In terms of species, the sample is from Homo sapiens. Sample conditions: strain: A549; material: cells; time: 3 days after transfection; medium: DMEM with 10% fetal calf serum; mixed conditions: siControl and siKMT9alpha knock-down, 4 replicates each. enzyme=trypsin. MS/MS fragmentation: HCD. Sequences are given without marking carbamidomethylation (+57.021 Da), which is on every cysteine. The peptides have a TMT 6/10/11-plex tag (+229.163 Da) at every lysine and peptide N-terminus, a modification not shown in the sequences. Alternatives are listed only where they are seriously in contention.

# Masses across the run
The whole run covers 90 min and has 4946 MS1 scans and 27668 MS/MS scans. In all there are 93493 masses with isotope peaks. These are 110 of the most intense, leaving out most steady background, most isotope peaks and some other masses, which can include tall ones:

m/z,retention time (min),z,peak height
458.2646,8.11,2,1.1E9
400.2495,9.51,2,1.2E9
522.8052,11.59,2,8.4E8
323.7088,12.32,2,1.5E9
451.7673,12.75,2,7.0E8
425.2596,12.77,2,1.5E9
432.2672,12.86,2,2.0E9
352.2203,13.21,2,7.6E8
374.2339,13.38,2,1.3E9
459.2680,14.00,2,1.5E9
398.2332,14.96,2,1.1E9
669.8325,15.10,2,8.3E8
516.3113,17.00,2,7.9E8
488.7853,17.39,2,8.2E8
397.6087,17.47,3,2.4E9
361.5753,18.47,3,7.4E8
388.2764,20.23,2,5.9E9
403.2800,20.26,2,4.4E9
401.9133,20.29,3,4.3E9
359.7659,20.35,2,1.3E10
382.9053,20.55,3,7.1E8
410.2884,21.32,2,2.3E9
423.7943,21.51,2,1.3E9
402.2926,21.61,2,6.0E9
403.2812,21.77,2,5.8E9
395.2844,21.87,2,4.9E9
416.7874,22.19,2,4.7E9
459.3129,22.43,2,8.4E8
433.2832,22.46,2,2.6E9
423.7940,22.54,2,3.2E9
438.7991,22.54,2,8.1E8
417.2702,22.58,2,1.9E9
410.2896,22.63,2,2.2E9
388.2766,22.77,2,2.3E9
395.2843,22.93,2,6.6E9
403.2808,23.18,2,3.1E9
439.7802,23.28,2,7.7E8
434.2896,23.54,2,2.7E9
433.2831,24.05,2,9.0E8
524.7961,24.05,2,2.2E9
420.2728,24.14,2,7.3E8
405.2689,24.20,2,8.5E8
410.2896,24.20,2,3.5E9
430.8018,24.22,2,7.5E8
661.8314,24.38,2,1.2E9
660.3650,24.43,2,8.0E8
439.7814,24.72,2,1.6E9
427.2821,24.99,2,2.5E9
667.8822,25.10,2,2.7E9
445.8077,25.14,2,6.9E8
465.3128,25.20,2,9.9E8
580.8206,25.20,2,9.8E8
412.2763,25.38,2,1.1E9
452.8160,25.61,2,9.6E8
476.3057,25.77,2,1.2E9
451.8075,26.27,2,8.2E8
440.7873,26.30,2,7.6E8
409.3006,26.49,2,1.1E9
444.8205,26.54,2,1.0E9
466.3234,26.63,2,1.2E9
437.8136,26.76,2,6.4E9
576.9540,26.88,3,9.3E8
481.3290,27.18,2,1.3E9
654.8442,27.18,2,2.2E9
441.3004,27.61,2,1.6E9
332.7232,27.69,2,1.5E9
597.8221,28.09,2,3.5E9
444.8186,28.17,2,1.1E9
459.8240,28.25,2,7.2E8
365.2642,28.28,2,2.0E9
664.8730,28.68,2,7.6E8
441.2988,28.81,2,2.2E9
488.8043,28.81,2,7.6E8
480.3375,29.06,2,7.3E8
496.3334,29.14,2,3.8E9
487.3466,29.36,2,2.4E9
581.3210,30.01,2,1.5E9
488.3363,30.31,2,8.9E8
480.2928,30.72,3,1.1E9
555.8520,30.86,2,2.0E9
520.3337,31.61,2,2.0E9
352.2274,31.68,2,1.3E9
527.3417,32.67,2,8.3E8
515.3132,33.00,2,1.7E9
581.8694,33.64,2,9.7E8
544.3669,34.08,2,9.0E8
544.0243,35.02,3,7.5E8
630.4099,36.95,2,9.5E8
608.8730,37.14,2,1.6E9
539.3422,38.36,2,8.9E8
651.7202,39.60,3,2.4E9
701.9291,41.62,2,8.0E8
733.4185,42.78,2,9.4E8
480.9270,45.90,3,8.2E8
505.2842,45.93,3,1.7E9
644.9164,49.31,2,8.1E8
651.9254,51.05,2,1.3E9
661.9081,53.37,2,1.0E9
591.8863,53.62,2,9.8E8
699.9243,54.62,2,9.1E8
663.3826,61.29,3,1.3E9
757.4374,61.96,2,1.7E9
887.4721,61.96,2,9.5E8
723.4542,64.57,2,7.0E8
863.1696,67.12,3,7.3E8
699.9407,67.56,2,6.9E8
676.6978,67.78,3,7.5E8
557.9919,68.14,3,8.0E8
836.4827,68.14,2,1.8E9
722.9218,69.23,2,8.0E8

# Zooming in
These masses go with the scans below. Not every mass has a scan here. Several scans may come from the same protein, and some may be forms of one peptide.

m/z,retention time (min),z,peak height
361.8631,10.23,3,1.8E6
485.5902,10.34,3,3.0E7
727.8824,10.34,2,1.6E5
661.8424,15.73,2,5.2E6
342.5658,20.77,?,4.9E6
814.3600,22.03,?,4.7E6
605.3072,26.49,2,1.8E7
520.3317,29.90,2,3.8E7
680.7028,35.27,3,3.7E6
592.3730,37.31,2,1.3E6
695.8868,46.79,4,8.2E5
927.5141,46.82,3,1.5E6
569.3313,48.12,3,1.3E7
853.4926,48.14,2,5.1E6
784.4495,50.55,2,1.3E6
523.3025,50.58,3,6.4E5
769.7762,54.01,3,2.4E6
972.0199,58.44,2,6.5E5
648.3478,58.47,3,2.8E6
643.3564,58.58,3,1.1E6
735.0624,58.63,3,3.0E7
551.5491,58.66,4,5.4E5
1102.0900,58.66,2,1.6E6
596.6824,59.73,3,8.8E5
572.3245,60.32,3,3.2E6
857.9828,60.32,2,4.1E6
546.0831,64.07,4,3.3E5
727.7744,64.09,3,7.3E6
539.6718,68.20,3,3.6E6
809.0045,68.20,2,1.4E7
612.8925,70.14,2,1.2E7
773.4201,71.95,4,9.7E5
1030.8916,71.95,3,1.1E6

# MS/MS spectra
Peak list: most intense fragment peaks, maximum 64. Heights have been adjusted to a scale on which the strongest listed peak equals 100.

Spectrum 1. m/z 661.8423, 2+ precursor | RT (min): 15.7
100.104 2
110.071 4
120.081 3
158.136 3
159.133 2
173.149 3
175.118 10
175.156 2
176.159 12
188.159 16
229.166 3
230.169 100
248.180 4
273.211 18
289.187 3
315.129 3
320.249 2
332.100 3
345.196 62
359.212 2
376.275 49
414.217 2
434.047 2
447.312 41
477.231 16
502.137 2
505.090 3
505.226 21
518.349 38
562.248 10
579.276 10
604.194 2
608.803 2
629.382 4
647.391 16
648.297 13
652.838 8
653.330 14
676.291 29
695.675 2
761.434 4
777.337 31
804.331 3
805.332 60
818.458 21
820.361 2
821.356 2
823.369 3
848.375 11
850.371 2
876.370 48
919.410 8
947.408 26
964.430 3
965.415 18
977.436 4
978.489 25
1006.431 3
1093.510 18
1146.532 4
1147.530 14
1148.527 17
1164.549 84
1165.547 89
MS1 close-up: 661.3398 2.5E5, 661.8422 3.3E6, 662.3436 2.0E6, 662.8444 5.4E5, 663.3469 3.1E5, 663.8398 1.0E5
Fragment ions: {"cleaved tag": 230.169, "int(NEA)": 315.129, "int(CGN)": 332.100, "b1": 345.196, "y1": 376.275, "y2": 447.312, "a2": 477.231, "b2": 505.226, "y3": 518.349, "b3": 562.248, "y4-H2O": 629.382, "y4": 647.391, "a4": 648.297, "precursor-H2O^2+": 652.838, "precursor-NH3^2+": 653.330, "b4": 676.291, "y5": 761.434, "a5": 777.337, "b5": 805.332, "y6": 818.458, "a6": 848.375, "b6": 876.370, "a7": 919.410, "b7": 947.408, "y7": 978.489}
Peptide: DCGNEAAK (confidence 99%)

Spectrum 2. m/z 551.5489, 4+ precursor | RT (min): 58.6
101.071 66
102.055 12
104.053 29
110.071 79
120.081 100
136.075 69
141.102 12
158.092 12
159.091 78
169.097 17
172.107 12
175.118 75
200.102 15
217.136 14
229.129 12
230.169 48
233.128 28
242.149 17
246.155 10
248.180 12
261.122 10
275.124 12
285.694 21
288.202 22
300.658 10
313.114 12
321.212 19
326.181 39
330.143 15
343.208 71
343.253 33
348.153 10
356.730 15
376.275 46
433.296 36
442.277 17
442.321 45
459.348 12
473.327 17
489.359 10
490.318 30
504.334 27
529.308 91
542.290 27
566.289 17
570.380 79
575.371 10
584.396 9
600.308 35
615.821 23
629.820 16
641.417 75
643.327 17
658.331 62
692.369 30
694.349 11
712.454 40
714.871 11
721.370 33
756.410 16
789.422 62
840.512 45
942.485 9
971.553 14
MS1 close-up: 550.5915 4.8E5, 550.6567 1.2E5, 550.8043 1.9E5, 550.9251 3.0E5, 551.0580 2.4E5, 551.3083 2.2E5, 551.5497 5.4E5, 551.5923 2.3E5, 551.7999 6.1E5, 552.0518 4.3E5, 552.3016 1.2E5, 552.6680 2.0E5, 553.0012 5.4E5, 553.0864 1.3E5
Fragment ions: {"Q immonium": 101.071, "M immonium": 104.053, "Y immonium": 136.075, "int(PA-CO)": 141.102, "y1-NH3": 158.092, "int(PA)": 169.097, "y3^2+": 172.107, "y1": 175.118, "int(QA)": 200.102, "y2-NH3": 229.129, "cleaved tag": 230.169, "int(PY-CO)": 233.128, "int(LQ)": 242.149, "y2": 246.155, "int(PY)": 261.122, "y3-NH3": 326.181, "int(PYS-H2O)": 330.143, "y3": 343.208, "b1": 343.253, "int(PYS)": 348.153, "y4": 442.277, "b2": 442.321, "y5": 529.308, "b3": 570.380, "b4": 641.417, "y6": 692.369, "b5": 712.454, "y7": 789.422, "b6": 840.512, "b7": 971.553}
Peptide: LVQAAQMLQSDPYSVPAR (confidence 99%)

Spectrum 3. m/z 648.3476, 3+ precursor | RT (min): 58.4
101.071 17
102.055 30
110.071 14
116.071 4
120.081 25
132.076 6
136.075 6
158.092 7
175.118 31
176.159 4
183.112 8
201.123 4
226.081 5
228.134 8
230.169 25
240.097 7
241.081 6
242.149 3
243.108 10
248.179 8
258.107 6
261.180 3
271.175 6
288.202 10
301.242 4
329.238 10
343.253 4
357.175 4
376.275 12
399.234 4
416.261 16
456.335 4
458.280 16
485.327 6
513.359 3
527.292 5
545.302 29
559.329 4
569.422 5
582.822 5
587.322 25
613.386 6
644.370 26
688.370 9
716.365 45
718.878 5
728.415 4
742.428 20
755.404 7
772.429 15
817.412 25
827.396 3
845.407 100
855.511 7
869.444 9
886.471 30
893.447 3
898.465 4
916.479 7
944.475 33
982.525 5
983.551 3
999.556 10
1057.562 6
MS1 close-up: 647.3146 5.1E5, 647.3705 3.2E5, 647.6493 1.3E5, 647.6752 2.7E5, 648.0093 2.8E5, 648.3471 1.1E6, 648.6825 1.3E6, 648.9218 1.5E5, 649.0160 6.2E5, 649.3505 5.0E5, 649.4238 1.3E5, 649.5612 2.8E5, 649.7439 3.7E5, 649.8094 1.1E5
Fragment ions: {"Q immonium": 101.071, "E immonium": 102.055, "y1-NH3": 158.092, "y1": 175.118, "int(LN)": 228.134, "cleaved tag": 230.169, "int(EQ-H2O)": 240.097, "int(QL)": 242.149, "int(NQ)": 243.108, "int(EQ)": 258.107, "y2-NH3": 271.175, "y2": 288.202, "a1": 301.242, "b1": 329.238, "int(QVE)": 357.175, "y3-NH3": 399.234, "y3": 416.261, "b2": 458.280, "y4-H2O": 527.292, "y4": 545.302, "a3": 559.329, "b3": 587.322, "y5": 644.370, "a4": 688.370, "b4": 716.365, "y6-NH3": 755.404, "y6": 772.429, "a5": 817.412, "b5-H2O": 827.396, "b5": 845.407, "y7-NH3": 869.444, "y7": 886.471, "a6": 916.479, "b6": 944.475, "y8-NH3": 982.525, "y8": 999.556, "b7": 1057.562}
Peptide: VEEEEVLNQVEQLR (confidence 99%)

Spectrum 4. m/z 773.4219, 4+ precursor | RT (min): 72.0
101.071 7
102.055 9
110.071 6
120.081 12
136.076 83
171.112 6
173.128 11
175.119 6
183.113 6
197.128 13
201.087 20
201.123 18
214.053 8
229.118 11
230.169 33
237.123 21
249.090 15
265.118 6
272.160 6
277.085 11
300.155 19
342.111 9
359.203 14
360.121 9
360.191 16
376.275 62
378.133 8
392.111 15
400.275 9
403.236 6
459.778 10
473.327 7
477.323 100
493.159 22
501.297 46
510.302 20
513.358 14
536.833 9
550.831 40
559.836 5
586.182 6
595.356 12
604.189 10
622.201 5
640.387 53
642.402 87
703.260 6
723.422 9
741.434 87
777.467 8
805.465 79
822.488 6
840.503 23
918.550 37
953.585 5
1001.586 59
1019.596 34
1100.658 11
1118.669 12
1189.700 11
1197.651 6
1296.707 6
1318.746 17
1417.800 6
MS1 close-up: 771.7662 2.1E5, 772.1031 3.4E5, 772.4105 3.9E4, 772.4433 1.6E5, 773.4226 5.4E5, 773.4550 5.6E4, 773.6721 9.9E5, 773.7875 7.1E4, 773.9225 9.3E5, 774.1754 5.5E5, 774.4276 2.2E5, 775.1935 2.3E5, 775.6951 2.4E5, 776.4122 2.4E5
Fragment ions: {"E immonium": 102.055, "Y immonium": 136.076, "int(VA)": 171.112, "int(TV-CO)": 173.128, "int(TV-H2O)": 183.113, "int(AE)": 201.087, "int(TV)": 201.123, "int(EV)": 229.118, "cleaved tag": 230.169, "int(TY-CO)": 237.123, "int(TM[+15.9949])": 249.090, "int(TY)": 265.118, "int(TVA)": 272.160, "int(M[+15.9949]E)": 277.085, "int(VAE)": 300.155, "int(ETM[+15.9949]-H2O)": 360.121, "y1": 376.275, "int(ETM[+15.9949])": 378.133, "int(M[+15.9949]ED)": 392.111, "b2": 400.275, "y2": 477.323, "int(TM[+15.9949]ED)": 493.159, "b3": 513.358, "y3": 640.387, "b4": 642.402, "y4-H2O": 723.422, "y4": 741.434, "a5": 777.467, "b5": 805.465, "y5-H2O": 822.488, "y5": 840.503, "b6": 918.550, "y6": 953.585, "b7-H2O": 1001.586, "b7": 1019.596, "b8-H2O": 1100.658, "b8": 1118.669, "b9": 1189.700, "y8": 1197.651, "b10": 1318.746, "b11": 1417.800}
Peptide: GILEYLTVAEVVETM[+15.9949]EDLVTYTK (confidence 99%)

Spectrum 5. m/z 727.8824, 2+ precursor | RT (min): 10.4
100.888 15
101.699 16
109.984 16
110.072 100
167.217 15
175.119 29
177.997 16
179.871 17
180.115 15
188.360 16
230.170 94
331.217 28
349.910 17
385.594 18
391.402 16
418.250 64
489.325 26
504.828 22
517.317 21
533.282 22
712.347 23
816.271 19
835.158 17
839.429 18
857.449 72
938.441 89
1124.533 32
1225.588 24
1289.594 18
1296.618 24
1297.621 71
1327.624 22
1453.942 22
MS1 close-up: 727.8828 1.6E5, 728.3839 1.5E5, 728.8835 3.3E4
Fragment ions: {"H immonium": 110.072, "y1": 175.119, "cleaved tag": 230.170, "b1": 331.217, "b2": 418.250, "a3": 489.325, "b3": 517.317, "b8^2+": 533.282, "y6": 712.347, "b6": 857.449, "y8": 938.441, "y10": 1124.533}
Peptide: TSVPENHAQSR (confidence 99%)

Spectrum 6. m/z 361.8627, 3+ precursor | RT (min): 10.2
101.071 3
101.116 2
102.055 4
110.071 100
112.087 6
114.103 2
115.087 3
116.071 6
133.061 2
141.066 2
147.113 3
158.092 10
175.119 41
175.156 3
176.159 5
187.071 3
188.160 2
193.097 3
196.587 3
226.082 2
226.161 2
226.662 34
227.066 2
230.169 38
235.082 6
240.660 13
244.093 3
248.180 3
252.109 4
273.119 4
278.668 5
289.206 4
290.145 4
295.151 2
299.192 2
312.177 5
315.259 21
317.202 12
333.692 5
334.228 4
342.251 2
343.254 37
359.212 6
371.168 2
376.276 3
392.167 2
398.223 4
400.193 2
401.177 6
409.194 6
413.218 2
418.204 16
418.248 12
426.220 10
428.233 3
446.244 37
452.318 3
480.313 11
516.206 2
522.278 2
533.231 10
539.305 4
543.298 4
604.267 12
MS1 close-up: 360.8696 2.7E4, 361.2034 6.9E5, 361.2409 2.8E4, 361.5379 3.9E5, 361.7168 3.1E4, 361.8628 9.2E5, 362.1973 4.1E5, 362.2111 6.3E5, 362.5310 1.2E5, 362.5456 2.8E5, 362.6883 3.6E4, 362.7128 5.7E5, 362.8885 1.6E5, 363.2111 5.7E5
Fragment ions: {"Q immonium": 101.071, "H immonium": 110.071, "R-NH3 immonium": 112.087, "y1-NH3": 158.092, "y1": 175.119, "int(AD)": 187.071, "cleaved tag": 230.169, "b2^2+": 240.660, "int(DQ)": 244.093, "y2-NH3": 273.119, "y2": 290.145, "a1": 315.259, "b4^2+": 333.692, "b1": 343.254, "y6^2+": 371.168, "y3-H2O": 400.193, "y3-NH3": 401.177, "y3": 418.204, "a2": 452.318, "b2": 480.313, "y4-NH3": 516.206, "y4": 533.231, "y5": 604.267}
Peptide: IHADQDR (confidence 99%)

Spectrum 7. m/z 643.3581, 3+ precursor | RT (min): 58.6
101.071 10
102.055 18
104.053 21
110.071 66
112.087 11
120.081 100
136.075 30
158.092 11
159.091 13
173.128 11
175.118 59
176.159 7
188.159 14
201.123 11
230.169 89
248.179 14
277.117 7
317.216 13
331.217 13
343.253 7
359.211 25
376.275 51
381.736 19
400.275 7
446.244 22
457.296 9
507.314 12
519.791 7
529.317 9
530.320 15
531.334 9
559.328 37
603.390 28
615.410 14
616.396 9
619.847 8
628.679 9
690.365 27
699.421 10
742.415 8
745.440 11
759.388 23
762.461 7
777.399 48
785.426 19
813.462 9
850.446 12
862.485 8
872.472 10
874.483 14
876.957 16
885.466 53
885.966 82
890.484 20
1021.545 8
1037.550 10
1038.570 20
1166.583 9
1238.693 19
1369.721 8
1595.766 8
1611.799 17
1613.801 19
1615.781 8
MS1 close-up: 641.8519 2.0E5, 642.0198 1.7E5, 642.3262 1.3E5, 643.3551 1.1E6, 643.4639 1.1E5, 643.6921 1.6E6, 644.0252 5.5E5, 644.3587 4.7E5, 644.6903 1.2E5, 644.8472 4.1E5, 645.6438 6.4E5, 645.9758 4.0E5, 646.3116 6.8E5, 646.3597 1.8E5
Fragment ions: {"E immonium": 102.055, "M immonium": 104.053, "R-NH3 immonium": 112.087, "F immonium": 120.081, "y1-NH3": 158.092, "int(SL-CO)": 173.128, "y1": 175.118, "int(SL)": 201.123, "cleaved tag": 230.169, "int(FE)": 277.117, "y3^2+": 317.216, "a1": 331.217, "b1": 359.211, "y4^2+": 381.736, "b2": 446.244, "y6^2+": 519.791, "a3": 531.334, "b3": 559.328, "y3-H2O": 615.410, "y3-NH3": 616.396, "y8^2+": 619.847, "b4": 690.365, "y4-NH3": 745.440, "b5-H2O": 759.388, "y4": 762.461, "b5": 777.399, "y11^2+": 785.426, "a6": 862.485, "b6-H2O": 872.472, "y5-NH3": 874.483, "b6": 890.484, "y6-NH3": 1021.545, "b7": 1037.550, "y6": 1038.570, "b8": 1166.583, "y8": 1238.693, "y9": 1369.721}
Peptide: ESLMSLFEETKR (confidence 99%)

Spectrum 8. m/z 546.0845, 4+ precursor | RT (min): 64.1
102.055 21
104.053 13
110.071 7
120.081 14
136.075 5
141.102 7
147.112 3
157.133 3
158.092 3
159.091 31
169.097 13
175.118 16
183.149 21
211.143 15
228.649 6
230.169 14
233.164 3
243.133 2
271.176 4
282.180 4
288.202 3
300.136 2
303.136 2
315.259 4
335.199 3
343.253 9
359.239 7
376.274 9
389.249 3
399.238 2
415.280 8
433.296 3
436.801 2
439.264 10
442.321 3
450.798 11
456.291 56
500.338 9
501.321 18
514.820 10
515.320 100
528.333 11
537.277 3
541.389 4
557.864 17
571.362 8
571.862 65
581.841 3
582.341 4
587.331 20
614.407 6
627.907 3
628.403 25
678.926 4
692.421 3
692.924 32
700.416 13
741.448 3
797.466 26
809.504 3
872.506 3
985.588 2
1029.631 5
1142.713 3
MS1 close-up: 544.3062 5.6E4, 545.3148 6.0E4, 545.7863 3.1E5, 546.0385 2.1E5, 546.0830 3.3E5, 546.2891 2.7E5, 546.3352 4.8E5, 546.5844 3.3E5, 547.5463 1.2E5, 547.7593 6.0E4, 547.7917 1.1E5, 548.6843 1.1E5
Fragment ions: {"E immonium": 102.055, "M immonium": 104.053, "int(PA-CO)": 141.102, "y1-NH3": 158.092, "int(PA)": 169.097, "y1": 175.118, "int(PL-CO)": 183.149, "int(PL)": 211.143, "y4^2+": 228.649, "cleaved tag": 230.169, "int(EL)": 243.133, "y2-NH3": 271.176, "int(PAI)": 282.180, "y2": 288.202, "int(MPA)": 300.136, "a1": 315.259, "b1": 343.253, "y3": 359.239, "y7^2+": 399.238, "b3^2+": 415.280, "y4-NH3": 439.264, "b4^2+": 450.798, "y4": 456.291, "b5^2+": 515.320, "b6^2+": 571.862, "y5": 587.331, "b7^2+": 628.403, "b8^2+": 692.924, "y6": 700.416, "b9^2+": 741.448, "y7": 797.466, "b5": 1029.631, "b6": 1142.713}
Peptide: LKEAELLEPLMPAIR (confidence 99%)

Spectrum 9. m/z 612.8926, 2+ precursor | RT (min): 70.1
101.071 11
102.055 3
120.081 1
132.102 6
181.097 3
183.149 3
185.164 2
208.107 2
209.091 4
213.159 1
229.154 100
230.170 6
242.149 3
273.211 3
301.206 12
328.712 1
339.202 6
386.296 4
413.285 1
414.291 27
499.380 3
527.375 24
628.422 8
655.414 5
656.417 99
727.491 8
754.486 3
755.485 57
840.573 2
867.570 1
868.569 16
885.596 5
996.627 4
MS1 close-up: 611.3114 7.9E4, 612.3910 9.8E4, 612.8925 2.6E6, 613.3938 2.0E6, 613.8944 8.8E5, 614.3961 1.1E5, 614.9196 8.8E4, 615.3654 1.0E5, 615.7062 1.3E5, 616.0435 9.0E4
Fragment ions: {"Q immonium": 101.071, "E immonium": 102.055, "y1": 132.102, "int(VL-CO)": 185.164, "int(VL)": 213.159, "y2": 229.154, "cleaved tag": 230.170, "int(LQ)": 242.149, "a1": 273.211, "b1": 301.206, "y3-H2O": 339.202, "a2": 386.296, "b2": 414.291, "a3": 499.380, "b3": 527.375, "a4": 628.422, "b4": 656.417, "a5": 727.491, "b5": 755.485, "a6": 840.573, "b6": 868.569, "b7": 996.627}
Peptide: ALIEVLQPL (confidence 99%)

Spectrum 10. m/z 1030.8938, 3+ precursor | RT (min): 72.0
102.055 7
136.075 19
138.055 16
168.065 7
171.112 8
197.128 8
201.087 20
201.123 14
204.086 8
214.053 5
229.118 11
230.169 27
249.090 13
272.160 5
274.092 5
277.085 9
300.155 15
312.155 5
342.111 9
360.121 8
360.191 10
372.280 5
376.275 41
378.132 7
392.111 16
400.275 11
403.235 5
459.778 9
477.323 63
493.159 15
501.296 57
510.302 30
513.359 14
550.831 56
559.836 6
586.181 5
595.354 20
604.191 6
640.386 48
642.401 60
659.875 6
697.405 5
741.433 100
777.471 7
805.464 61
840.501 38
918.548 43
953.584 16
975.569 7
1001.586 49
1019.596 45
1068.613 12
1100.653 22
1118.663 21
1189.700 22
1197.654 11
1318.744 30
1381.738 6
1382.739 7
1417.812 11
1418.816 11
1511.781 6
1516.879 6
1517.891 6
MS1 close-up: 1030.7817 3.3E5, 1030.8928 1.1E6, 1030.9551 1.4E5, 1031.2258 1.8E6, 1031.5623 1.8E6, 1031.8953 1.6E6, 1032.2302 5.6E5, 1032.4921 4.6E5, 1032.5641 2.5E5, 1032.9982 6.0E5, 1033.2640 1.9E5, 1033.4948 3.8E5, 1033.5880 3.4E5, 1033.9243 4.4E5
The same neutral mass as scan 4, in a different charge state and at about the same time. Shared peaks include that scan's b11, y1, y2, y3, y4, y5, y6 and y8.
Fragment ions: {"E immonium": 102.055, "Y immonium": 136.075, "int(VA)": 171.112, "int(AE)": 201.087, "int(TV)": 201.123, "int(EV)": 229.118, "cleaved tag": 230.169, "int(TM[+15.9949])": 249.090, "int(TVA)": 272.160, "int(M[+15.9949]E)": 277.085, "int(VAE)": 300.155, "int(ETM[+15.9949]-H2O)": 360.121, "a2": 372.280, "y1": 376.275, "int(ETM[+15.9949])": 378.132, "int(M[+15.9949]ED)": 392.111, "b2": 400.275, "y2": 477.323, "int(TM[+15.9949]ED)": 493.159, "b3": 513.359, "y3": 640.386, "b4": 642.401, "y4": 741.433, "a5": 777.471, "b5": 805.464, "y5": 840.501, "b6": 918.548, "y6": 953.584, "b7-H2O": 1001.586, "b7": 1019.596, "y7": 1068.613, "b8-H2O": 1100.653, "b8": 1118.663, "b9": 1189.700, "y8": 1197.654, "b10": 1318.744, "y10-CH4SO": 1381.738, "y10-CH4SO isotope": 1382.739, "b11": 1417.812, "b11 isotope": 1418.816, "b12": 1516.879, "b12 isotope": 1517.891}
Peptide: GILEYLTVAEVVETM[+15.9949]EDLVTYTK (confidence 99%)

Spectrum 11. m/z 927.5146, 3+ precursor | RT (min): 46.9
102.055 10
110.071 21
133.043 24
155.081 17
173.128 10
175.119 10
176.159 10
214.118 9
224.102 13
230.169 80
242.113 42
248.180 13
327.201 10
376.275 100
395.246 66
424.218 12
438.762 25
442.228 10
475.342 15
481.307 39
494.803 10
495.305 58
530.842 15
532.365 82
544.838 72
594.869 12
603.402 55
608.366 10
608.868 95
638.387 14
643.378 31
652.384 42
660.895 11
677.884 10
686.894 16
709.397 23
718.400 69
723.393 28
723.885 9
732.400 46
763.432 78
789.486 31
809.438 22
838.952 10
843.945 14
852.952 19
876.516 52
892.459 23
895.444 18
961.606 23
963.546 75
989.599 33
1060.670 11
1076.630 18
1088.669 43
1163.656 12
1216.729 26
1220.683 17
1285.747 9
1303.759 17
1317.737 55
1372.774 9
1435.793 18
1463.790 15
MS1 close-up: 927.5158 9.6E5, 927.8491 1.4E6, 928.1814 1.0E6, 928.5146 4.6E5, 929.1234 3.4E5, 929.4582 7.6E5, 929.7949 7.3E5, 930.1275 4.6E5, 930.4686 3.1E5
Fragment ions: {"C(cam) immonium": 133.043, "int(PG)": 155.081, "int(PGS-H2O)": 224.102, "cleaved tag": 230.169, "int(PGS)": 242.113, "y1": 376.275, "b3^2+": 395.246, "b4^2+": 438.762, "int(PGSLS)": 442.228, "y2": 475.342, "b5^2+": 495.305, "y3": 532.365, "b6^2+": 544.838, "y4": 603.402, "b7^2+": 608.868, "b8-H2O^2+": 643.378, "b8^2+": 652.384, "b9-H2O^2+": 723.393, "b9-NH3^2+": 723.885, "b9^2+": 732.400, "y5": 763.432, "b3": 789.486, "b11^2+": 809.438, "b12-H2O^2+": 843.945, "b12^2+": 852.952, "b4": 876.516, "a5": 961.606, "y7": 963.546, "b5": 989.599, "a6": 1060.670, "y8": 1076.630, "b6": 1088.669, "y9": 1163.656, "b7": 1216.729, "y10": 1220.683, "b8-H2O": 1285.747, "b8": 1303.759, "y11": 1317.737, "a9": 1435.793, "b9": 1463.790}
Peptide: SKDSLVQSCPGSLSLCAGVK (confidence 99%)

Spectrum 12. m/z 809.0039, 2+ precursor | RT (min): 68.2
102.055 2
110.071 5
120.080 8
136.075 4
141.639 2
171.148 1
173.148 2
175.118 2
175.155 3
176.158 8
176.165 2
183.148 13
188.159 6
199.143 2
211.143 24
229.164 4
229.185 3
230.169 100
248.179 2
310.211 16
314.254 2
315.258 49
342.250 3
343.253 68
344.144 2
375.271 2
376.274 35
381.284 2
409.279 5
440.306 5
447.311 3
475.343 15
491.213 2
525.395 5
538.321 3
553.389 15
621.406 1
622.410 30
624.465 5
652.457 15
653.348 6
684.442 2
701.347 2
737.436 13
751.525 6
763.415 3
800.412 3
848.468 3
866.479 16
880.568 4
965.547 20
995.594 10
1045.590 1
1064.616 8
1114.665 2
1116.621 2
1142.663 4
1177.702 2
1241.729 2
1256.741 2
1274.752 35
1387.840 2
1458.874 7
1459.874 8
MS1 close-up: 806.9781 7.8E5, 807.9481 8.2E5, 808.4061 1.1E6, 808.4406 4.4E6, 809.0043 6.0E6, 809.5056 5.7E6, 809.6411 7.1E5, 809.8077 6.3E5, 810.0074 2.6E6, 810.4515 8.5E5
Fragment ions: {"E immonium": 102.055, "F immonium": 120.080, "int(VV-CO)": 171.148, "int(PL-CO)": 183.148, "int(VV)": 199.143, "int(PL)": 211.143, "cleaved tag": 230.169, "int(PLV)": 310.211, "a1": 315.258, "b1": 343.253, "int(VED)": 344.144, "y1": 376.274, "int(PLVV)": 409.279, "b2": 440.306, "y2": 475.343, "int(VEDF)": 491.213, "a3": 525.395, "int(PLVVE)": 538.321, "b3": 553.389, "y3": 622.410, "a4": 624.465, "b4": 652.457, "int(PLVVED)": 653.348, "y4": 737.436, "b5": 751.525, "y5-H2O": 848.468, "y5": 866.479, "b6": 880.568, "y6": 965.547, "b7": 995.594, "y7": 1064.616, "a8": 1114.665, "b8": 1142.663, "y8": 1177.702, "b9": 1241.729, "y9-H2O": 1256.741, "y9": 1274.752}
Peptide: LPLVVEDFVK (confidence 99%)

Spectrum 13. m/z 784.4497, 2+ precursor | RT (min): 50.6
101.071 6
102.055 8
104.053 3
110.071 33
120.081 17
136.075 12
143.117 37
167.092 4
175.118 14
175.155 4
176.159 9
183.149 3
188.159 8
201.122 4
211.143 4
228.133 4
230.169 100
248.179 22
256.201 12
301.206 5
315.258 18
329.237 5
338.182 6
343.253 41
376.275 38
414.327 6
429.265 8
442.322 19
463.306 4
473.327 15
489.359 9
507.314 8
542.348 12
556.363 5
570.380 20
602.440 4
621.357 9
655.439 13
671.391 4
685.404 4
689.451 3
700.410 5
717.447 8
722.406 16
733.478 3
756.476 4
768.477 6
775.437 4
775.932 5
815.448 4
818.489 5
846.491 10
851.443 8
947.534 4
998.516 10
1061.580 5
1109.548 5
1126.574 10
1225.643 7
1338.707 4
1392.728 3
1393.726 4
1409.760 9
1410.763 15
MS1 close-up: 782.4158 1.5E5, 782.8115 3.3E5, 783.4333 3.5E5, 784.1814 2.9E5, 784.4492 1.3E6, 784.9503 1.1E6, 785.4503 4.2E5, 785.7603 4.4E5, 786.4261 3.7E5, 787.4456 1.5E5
Fragment ions: {"Q immonium": 101.071, "E immonium": 102.055, "M immonium": 104.053, "F immonium": 120.081, "cleaved tag": 230.169, "a1": 315.258, "b1": 343.253, "y1": 376.275, "a2": 414.327, "b2": 442.322, "y2": 507.314, "b3": 570.380, "y3": 621.357, "a4": 689.451, "b4": 717.447, "y4": 722.406, "precursor-H2O^2+": 775.437, "precursor-NH3^2+": 775.932, "b5": 846.491, "y5": 851.443, "b6": 947.534, "y6": 998.516, "b7": 1061.580, "y7-NH3": 1109.548, "y7": 1126.574, "y8": 1225.643}
Peptide: LVQFETNMK (confidence 99%)

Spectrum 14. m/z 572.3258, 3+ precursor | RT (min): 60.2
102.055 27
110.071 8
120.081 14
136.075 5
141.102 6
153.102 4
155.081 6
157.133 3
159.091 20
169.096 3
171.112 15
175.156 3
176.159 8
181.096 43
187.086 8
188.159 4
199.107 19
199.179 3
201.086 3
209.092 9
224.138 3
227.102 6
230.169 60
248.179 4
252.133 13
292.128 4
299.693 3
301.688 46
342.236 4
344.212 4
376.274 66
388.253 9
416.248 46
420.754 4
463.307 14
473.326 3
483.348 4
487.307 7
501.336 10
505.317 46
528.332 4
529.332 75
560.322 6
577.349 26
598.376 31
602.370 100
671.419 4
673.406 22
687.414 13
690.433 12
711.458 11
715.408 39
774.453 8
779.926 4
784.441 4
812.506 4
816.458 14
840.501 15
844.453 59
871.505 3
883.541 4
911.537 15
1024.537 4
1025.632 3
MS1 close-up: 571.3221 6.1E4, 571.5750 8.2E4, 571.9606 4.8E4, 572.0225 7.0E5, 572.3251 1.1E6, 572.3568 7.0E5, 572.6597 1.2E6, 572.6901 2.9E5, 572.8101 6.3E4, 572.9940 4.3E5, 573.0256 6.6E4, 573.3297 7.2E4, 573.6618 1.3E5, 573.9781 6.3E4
Fragment ions: {"E immonium": 102.055, "int(AP-CO)": 141.102, "W immonium": 159.091, "int(AP)": 169.096, "int(PT-CO)": 171.112, "int(PT-H2O)": 181.096, "int(PT)": 199.107, "int(EP-H2O)": 209.092, "int(EP)": 227.102, "cleaved tag": 230.169, "y3^2+": 301.688, "y1": 376.274, "a1": 388.253, "b1": 416.248, "y2-H2O": 487.307, "a2": 501.336, "y2": 505.317, "b2": 529.332, "y3": 602.370, "y4": 673.406, "a3": 687.414, "b3": 715.408, "y5": 774.453, "a4": 816.458, "b4": 844.453, "y6": 871.505, "b6-H2O": 1024.537}
Peptide: WLWEPTAPEK (confidence 99%)

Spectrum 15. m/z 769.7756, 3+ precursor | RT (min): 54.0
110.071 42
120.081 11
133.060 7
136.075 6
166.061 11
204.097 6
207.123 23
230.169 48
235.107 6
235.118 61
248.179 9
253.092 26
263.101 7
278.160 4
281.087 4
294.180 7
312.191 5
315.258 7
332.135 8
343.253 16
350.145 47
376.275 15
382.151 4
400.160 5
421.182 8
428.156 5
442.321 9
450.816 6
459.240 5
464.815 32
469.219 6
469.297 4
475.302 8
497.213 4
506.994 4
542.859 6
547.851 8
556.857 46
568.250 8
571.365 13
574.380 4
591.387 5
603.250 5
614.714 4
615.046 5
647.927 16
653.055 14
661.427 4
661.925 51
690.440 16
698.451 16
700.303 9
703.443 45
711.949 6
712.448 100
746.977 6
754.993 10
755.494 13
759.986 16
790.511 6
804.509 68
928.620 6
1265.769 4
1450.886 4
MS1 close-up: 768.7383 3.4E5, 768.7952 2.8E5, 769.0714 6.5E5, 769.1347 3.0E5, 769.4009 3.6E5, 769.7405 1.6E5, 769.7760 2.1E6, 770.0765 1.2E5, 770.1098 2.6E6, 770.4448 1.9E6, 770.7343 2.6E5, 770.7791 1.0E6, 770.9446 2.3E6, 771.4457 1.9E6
Fragment ions: {"H immonium": 110.071, "F immonium": 120.081, "y1": 133.060, "y2": 204.097, "int(PH-CO)": 207.123, "cleaved tag": 230.169, "int(DF-CO)": 235.107, "int(PH)": 235.118, "int(HD)": 253.092, "int(DF)": 263.101, "int(PLT-H2O)": 294.180, "int(PLT)": 312.191, "a1": 315.258, "b1": 343.253, "int(PHD)": 350.145, "int(HDF)": 400.160, "int(APHD)": 421.182, "b2": 442.321, "b4^2+": 464.815, "int(PHDF)": 497.213, "b6-H2O^2+": 547.851, "b6^2+": 556.857, "int(PHDFA)": 568.250, "b3": 571.365, "y5": 603.250, "b8^2+": 661.925, "y6": 700.303, "b9-H2O^2+": 703.443, "b9^2+": 712.448, "b10-H2O^2+": 759.986, "b11^2+": 804.509, "b4": 928.620}
Peptide: LVEKPSPLTLAPHDFAN (confidence 99%)

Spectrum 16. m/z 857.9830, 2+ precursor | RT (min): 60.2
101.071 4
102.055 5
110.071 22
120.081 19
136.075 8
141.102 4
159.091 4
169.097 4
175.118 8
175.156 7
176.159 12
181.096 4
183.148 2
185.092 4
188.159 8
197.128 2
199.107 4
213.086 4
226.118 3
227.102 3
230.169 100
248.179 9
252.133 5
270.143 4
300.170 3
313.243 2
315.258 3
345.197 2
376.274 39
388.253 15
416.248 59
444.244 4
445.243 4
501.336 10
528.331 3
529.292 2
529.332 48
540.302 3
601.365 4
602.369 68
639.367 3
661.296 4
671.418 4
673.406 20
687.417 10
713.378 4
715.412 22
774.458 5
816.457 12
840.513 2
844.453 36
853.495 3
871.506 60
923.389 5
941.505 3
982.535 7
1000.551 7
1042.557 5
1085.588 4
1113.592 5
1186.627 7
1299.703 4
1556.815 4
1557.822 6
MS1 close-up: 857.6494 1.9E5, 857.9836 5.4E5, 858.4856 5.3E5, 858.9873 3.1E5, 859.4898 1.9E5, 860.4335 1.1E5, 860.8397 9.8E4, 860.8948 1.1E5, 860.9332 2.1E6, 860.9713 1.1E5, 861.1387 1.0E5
Same neutral mass as scan 14, at another charge and at about the same time. Recurring here: scan 14's b2, b3, b4, y1, y3, y4, y5 and y6.
Fragment ions: {"E immonium": 102.055, "int(AP-CO)": 141.102, "W immonium": 159.091, "int(AP)": 169.097, "int(PT-H2O)": 181.096, "int(PT)": 199.107, "int(EP)": 227.102, "cleaved tag": 230.169, "int(PTA-H2O)": 252.133, "int(PTA)": 270.143, "int(LW)": 300.170, "y1": 376.274, "a1": 388.253, "b1": 416.248, "a2": 501.336, "b2": 529.332, "y3": 602.369, "y4": 673.406, "a3": 687.417, "b3": 715.412, "y5": 774.458, "a4": 816.457, "b4": 844.453, "y6-H2O": 853.495, "y6": 871.506, "b5": 941.505, "y7-H2O": 982.535, "y7": 1000.551, "b6": 1042.557, "a7": 1085.588, "b7": 1113.592, "y8": 1186.627, "y9": 1299.703}
Peptide: WLWEPTAPEK (confidence 99%)

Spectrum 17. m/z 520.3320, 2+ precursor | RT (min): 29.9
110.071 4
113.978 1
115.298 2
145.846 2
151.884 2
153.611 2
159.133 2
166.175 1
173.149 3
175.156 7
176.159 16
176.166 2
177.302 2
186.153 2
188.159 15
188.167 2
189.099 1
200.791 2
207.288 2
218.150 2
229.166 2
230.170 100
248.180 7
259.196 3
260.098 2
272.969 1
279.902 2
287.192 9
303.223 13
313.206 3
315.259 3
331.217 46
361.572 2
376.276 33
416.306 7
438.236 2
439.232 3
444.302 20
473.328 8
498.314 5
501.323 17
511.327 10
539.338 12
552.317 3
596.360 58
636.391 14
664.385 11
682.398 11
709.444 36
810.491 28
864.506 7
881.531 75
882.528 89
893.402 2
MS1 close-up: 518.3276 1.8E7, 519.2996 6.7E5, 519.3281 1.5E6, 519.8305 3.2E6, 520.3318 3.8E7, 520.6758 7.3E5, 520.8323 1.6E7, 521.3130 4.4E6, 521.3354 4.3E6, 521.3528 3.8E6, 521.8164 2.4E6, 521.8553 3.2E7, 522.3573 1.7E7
Fragment ions: {"cleaved tag": 230.170, "a1": 303.223, "b1": 331.217, "y3": 444.302, "y4-NH3": 498.314, "precursor-H2O^2+": 511.327, "b4": 596.360, "b5": 709.444}
Peptide: TPPAIRR (confidence 70%)

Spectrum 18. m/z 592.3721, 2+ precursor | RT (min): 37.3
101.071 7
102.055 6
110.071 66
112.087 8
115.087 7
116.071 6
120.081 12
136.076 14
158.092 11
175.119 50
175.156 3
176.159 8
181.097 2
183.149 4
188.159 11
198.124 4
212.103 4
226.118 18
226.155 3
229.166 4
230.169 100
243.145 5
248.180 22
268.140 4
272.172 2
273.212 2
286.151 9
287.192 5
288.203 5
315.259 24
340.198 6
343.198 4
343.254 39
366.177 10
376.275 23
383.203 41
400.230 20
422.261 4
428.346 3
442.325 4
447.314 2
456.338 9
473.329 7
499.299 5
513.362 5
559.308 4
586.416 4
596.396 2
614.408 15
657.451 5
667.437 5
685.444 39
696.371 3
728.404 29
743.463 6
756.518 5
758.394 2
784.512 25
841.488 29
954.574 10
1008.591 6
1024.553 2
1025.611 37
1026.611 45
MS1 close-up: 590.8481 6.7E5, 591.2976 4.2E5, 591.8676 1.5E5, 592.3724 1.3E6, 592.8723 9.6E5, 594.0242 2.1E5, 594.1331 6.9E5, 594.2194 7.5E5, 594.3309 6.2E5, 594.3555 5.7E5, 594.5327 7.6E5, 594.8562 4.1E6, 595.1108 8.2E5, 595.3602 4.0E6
Fragment ions: {"Q immonium": 101.071, "R-NH3 immonium": 112.087, "y1-NH3": 158.092, "y1": 175.119, "int(PQ-CO)": 198.124, "int(PQ)": 226.118, "cleaved tag": 230.169, "y2-NH3": 286.151, "a1": 315.259, "int(IGTA)": 343.198, "b1": 343.254, "y3-NH3": 383.203, "y3": 400.230, "a2": 428.346, "b2": 456.338, "y4": 499.299, "b3": 513.362, "a4": 586.416, "b4-H2O": 596.396, "b4": 614.408, "a5": 657.451, "b5-H2O": 667.437, "b5": 685.444, "y7": 728.404, "a6": 756.518, "b6": 784.512, "y8": 841.488}
Peptide: LIGTAVPQR (confidence 99%)

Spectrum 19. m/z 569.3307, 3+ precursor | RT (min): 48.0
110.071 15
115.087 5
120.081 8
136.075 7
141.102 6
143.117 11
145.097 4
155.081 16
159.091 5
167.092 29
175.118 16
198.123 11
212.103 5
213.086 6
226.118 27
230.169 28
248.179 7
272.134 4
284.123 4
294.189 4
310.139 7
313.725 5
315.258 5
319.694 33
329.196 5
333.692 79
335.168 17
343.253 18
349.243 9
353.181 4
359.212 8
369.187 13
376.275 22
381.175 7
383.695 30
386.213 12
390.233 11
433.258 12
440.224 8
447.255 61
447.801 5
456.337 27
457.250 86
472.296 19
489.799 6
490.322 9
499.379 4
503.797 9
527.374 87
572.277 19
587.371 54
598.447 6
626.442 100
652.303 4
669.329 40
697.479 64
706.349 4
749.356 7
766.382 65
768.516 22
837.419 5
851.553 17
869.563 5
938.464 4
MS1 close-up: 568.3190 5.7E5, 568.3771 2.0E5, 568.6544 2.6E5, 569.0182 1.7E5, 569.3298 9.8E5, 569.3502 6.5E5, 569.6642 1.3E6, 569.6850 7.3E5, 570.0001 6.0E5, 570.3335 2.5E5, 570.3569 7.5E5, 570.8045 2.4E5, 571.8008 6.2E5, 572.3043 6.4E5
Fragment ions: {"y1": 175.118, "int(PN)": 212.103, "int(PD)": 213.086, "cleaved tag": 230.169, "y2-NH3": 272.134, "int(PDA)": 284.123, "int(PPD)": 310.139, "a1": 315.258, "y6^2+": 335.168, "b1": 343.253, "y3-NH3": 369.187, "int(APPD)": 381.175, "y7^2+": 383.695, "y3": 386.213, "y4-NH3": 440.224, "b2": 456.337, "y4": 457.250, "a3": 499.379, "b3": 527.374, "y5": 572.277, "a4": 598.447, "b4": 626.442, "y6-NH3": 652.303, "y6": 669.329, "b5": 697.479, "y7-NH3": 749.356, "y7": 766.382, "b6": 768.516, "y8": 837.419, "b7-H2O": 851.553, "b7": 869.563, "y9": 938.464}
Peptide: LLAVAATAPPDAPNR (confidence 99%)

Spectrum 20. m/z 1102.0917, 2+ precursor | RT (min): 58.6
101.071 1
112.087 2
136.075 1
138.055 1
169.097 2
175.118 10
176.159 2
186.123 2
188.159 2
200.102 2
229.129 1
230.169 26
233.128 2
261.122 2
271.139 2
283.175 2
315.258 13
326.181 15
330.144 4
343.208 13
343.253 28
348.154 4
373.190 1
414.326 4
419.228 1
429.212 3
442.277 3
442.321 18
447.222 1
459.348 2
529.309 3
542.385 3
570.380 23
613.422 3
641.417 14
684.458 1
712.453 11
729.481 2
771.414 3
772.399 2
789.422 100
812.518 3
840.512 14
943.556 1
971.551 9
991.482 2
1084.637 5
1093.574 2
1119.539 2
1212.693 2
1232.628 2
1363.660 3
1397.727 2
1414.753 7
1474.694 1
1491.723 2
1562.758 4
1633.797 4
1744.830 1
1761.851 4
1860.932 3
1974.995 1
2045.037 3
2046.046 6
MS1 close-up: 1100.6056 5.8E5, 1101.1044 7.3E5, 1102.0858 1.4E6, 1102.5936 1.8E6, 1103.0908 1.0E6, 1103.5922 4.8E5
The same neutral mass as scan 2, in a different charge state and at about the same time. The peaks in common include that scan's b5, b6, b7, y1, y3, y4, y5 and y7.
Fragment ions: {"Q immonium": 101.071, "R-NH3 immonium": 112.087, "Y immonium": 136.075, "int(PA)": 169.097, "y1": 175.118, "int(QA)": 200.102, "y2-NH3": 229.129, "cleaved tag": 230.169, "int(PY-CO)": 233.128, "int(PY)": 261.122, "int(QAA)": 271.139, "a1": 315.258, "y3-NH3": 326.181, "int(PYS-H2O)": 330.144, "y3": 343.208, "b1": 343.253, "int(PYS)": 348.154, "int(QML)": 373.190, "a2": 414.326, "y4": 442.277, "b2": 442.321, "int(PYSV)": 447.222, "y5": 529.309, "a3": 542.385, "b3": 570.380, "a4": 613.422, "b4": 641.417, "a5": 684.458, "b5": 712.453, "y7-H2O": 771.414, "y7-NH3": 772.399, "y7": 789.422, "a6": 812.518, "b6": 840.512, "a7": 943.556, "b7": 971.551, "y9": 991.482, "b8": 1084.637, "precursor-NH3^2+": 1093.574, "y10": 1119.539, "b9": 1212.693, "y11": 1232.628, "y12": 1363.660, "b11-NH3": 1397.727, "b11": 1414.753, "y13-NH3": 1474.694, "y13": 1491.723, "y14": 1562.758, "y15": 1633.797, "y16-NH3": 1744.830, "y16": 1761.851, "y17": 1860.932}
Peptide: LVQAAQMLQSDPYSVPAR (confidence 99%)

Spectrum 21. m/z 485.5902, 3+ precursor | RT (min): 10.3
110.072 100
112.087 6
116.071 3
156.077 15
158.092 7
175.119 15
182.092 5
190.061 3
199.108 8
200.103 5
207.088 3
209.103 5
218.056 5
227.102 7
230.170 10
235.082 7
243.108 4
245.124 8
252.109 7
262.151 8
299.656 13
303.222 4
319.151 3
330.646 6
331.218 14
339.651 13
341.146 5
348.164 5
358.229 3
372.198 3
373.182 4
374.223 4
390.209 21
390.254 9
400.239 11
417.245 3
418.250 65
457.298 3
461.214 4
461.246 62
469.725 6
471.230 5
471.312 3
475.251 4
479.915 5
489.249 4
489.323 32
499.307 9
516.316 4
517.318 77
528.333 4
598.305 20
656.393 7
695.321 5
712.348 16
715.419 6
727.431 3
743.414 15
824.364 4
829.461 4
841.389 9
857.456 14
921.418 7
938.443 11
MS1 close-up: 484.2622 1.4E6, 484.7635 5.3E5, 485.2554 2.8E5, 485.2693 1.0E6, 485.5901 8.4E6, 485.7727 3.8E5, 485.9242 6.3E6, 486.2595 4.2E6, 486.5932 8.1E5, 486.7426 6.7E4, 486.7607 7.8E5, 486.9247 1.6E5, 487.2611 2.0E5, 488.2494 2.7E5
The same neutral mass as scan 5, in a different charge state and at about the same time. Shared peaks include scan 5's b1, b2, b3, b6, y1, y6 and y8.
Fragment ions: {"H immonium": 110.072, "R-NH3 immonium": 112.087, "y1-NH3": 158.092, "y1": 175.119, "int(PE-CO)": 199.108, "int(AQ)": 200.103, "int(HA)": 209.103, "int(PE)": 227.102, "cleaved tag": 230.170, "y2-NH3": 245.124, "int(NH)": 252.109, "y2": 262.151, "y5^2+": 299.656, "a1": 303.222, "b1": 331.218, "int(PEN)": 341.146, "y6-NH3^2+": 348.164, "y3-H2O": 372.198, "y3-NH3": 373.182, "y3": 390.209, "a2": 390.254, "b2-H2O": 400.239, "b2": 418.250, "y8-NH3^2+": 461.214, "y4": 461.246, "y8^2+": 469.725, "precursor-NH3^3+": 479.915, "b7-NH3^2+": 489.249, "a3": 489.323, "b3-H2O": 499.307, "b3": 517.318, "y5": 598.305, "y6-NH3": 695.321, "y6": 712.348, "a5": 715.419, "b5": 743.414, "y7-NH3": 824.364, "a6": 829.461, "y7": 841.389, "b6": 857.456, "y8-NH3": 921.418, "y8": 938.443}
Peptide: TSVPENHAQSR (confidence 99%)

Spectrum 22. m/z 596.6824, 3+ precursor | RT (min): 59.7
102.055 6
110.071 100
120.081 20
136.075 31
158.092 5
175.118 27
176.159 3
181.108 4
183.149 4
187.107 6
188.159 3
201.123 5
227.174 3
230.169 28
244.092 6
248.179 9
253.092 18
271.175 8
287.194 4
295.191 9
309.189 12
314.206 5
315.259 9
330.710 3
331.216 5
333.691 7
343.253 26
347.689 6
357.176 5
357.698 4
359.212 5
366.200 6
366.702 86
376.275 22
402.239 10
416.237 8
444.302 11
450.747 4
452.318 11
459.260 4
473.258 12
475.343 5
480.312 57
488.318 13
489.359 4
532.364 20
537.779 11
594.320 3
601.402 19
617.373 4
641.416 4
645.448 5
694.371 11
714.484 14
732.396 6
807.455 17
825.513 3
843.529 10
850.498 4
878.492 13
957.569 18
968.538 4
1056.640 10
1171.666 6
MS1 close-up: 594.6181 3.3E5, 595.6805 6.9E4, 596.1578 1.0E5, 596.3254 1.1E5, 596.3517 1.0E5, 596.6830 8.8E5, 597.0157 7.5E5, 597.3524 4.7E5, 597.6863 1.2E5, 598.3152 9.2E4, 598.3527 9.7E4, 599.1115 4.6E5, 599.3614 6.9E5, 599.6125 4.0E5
Fragment ions: {"E immonium": 102.055, "H immonium": 110.071, "y1-NH3": 158.092, "y1": 175.118, "int(LS)": 201.123, "int(LL)": 227.174, "cleaved tag": 230.169, "int(NE)": 244.092, "int(HD)": 253.092, "y2-NH3": 271.175, "b3^2+": 309.189, "int(LLS)": 314.206, "a1": 315.259, "b1": 343.253, "int(NEL)": 357.176, "b4-H2O^2+": 357.698, "b4^2+": 366.702, "b5^2+": 416.237, "a2": 452.318, "b6^2+": 473.258, "b2": 480.312, "y4": 488.318, "b7^2+": 537.779, "b8^2+": 594.320, "y5": 601.402, "b3": 617.373, "y6": 714.484, "b4": 732.396, "b12^2+": 807.455, "y7-H2O": 825.513, "y7": 843.529, "y8": 957.569, "y9": 1056.640, "y10": 1171.666}
Peptide: IHHDVNELLSLLR (confidence 99%)

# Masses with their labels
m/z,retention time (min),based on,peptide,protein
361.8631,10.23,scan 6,IHADQDR,COPB1
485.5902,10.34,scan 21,TSVPENHAQSR,SRRM2
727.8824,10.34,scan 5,TSVPENHAQSR,SRRM2
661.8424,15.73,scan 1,DCGNEAAK,MTARC2
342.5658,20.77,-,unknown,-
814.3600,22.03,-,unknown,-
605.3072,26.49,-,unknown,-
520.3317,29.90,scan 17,TPPAIRR (uncertain),"SRRM2, if the peptide is right"
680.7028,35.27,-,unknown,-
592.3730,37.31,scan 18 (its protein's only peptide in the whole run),LIGTAVPQR,MAPRE3 (rests on one peptide)
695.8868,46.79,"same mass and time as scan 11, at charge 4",SKDSLVQSCPGSLSLCAGVK,SRRM2
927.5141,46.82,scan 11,SKDSLVQSCPGSLSLCAGVK,SRRM2
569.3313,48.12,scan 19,LLAVAATAPPDAPNR,VCL
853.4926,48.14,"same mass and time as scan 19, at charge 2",LLAVAATAPPDAPNR,VCL
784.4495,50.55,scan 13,LVQFETNMK,MTARC2
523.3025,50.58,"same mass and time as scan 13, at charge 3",LVQFETNMK,MTARC2
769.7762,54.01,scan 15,LVEKPSPLTLAPHDFAN,COPB1
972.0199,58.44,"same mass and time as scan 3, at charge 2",VEEEEVLNQVEQLR,SMG6
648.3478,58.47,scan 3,VEEEEVLNQVEQLR,SMG6
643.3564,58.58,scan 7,ESLMSLFEETKR,SMG6
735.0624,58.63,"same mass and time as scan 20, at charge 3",LVQAAQMLQSDPYSVPAR,VCL
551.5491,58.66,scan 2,LVQAAQMLQSDPYSVPAR,VCL
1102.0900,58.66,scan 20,LVQAAQMLQSDPYSVPAR,VCL
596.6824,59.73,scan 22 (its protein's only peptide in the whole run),IHHDVNELLSLLR,TUBGCP2 (rests on one peptide)
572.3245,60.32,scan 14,WLWEPTAPEK,TEX264
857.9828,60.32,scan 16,WLWEPTAPEK,TEX264
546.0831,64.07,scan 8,LKEAELLEPLMPAIR,COPB1
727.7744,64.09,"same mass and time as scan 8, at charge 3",LKEAELLEPLMPAIR,COPB1
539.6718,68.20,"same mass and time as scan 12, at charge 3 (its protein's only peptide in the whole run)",LPLVVEDFVK,GATD1 (rests on one peptide)
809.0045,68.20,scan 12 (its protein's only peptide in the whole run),LPLVVEDFVK,GATD1 (rests on one peptide)
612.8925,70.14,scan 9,ALIEVLQPL,WARS1
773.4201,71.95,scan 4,GILEYLTVAEVVETM[+15.9949]EDLVTYTK,VCL
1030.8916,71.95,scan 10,GILEYLTVAEVVETM[+15.9949]EDLVTYTK,VCL

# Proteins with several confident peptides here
- Scans 1 and 13: 2 peptides of Mitochondrial amidoxime reducing component 2 (MTARC2, Q969Z3). These scans cover residues 159-166 and 179-187 of its 335 residues.
- Scans 2, 4, 10, 19 and 20: 3 peptides of Vinculin (VCL, P18206). These scans cover residues 88-105, 140-162 and 608-622 of its 1134 residues.
- Scans 3 and 7: 2 peptides of Telomerase-binding protein EST1A (SMG6, Q86US8). These scans cover residues 163-176 and 804-815 of its 1419 residues.
- Scans 5, 11 and 21: 2 peptides of Serine/arginine repetitive matrix protein 2 (SRRM2, Q9UQ35). These scans cover residues 1021-1040 and 2170-2180 of its 2752 residues. Scan 17 may belong here too.
- Scans 6, 8 and 15: 3 peptides of Coatomer subunit beta (COPB1, P53618). These scans cover residues 127-141, 198-204 and 768-784 of its 953 residues.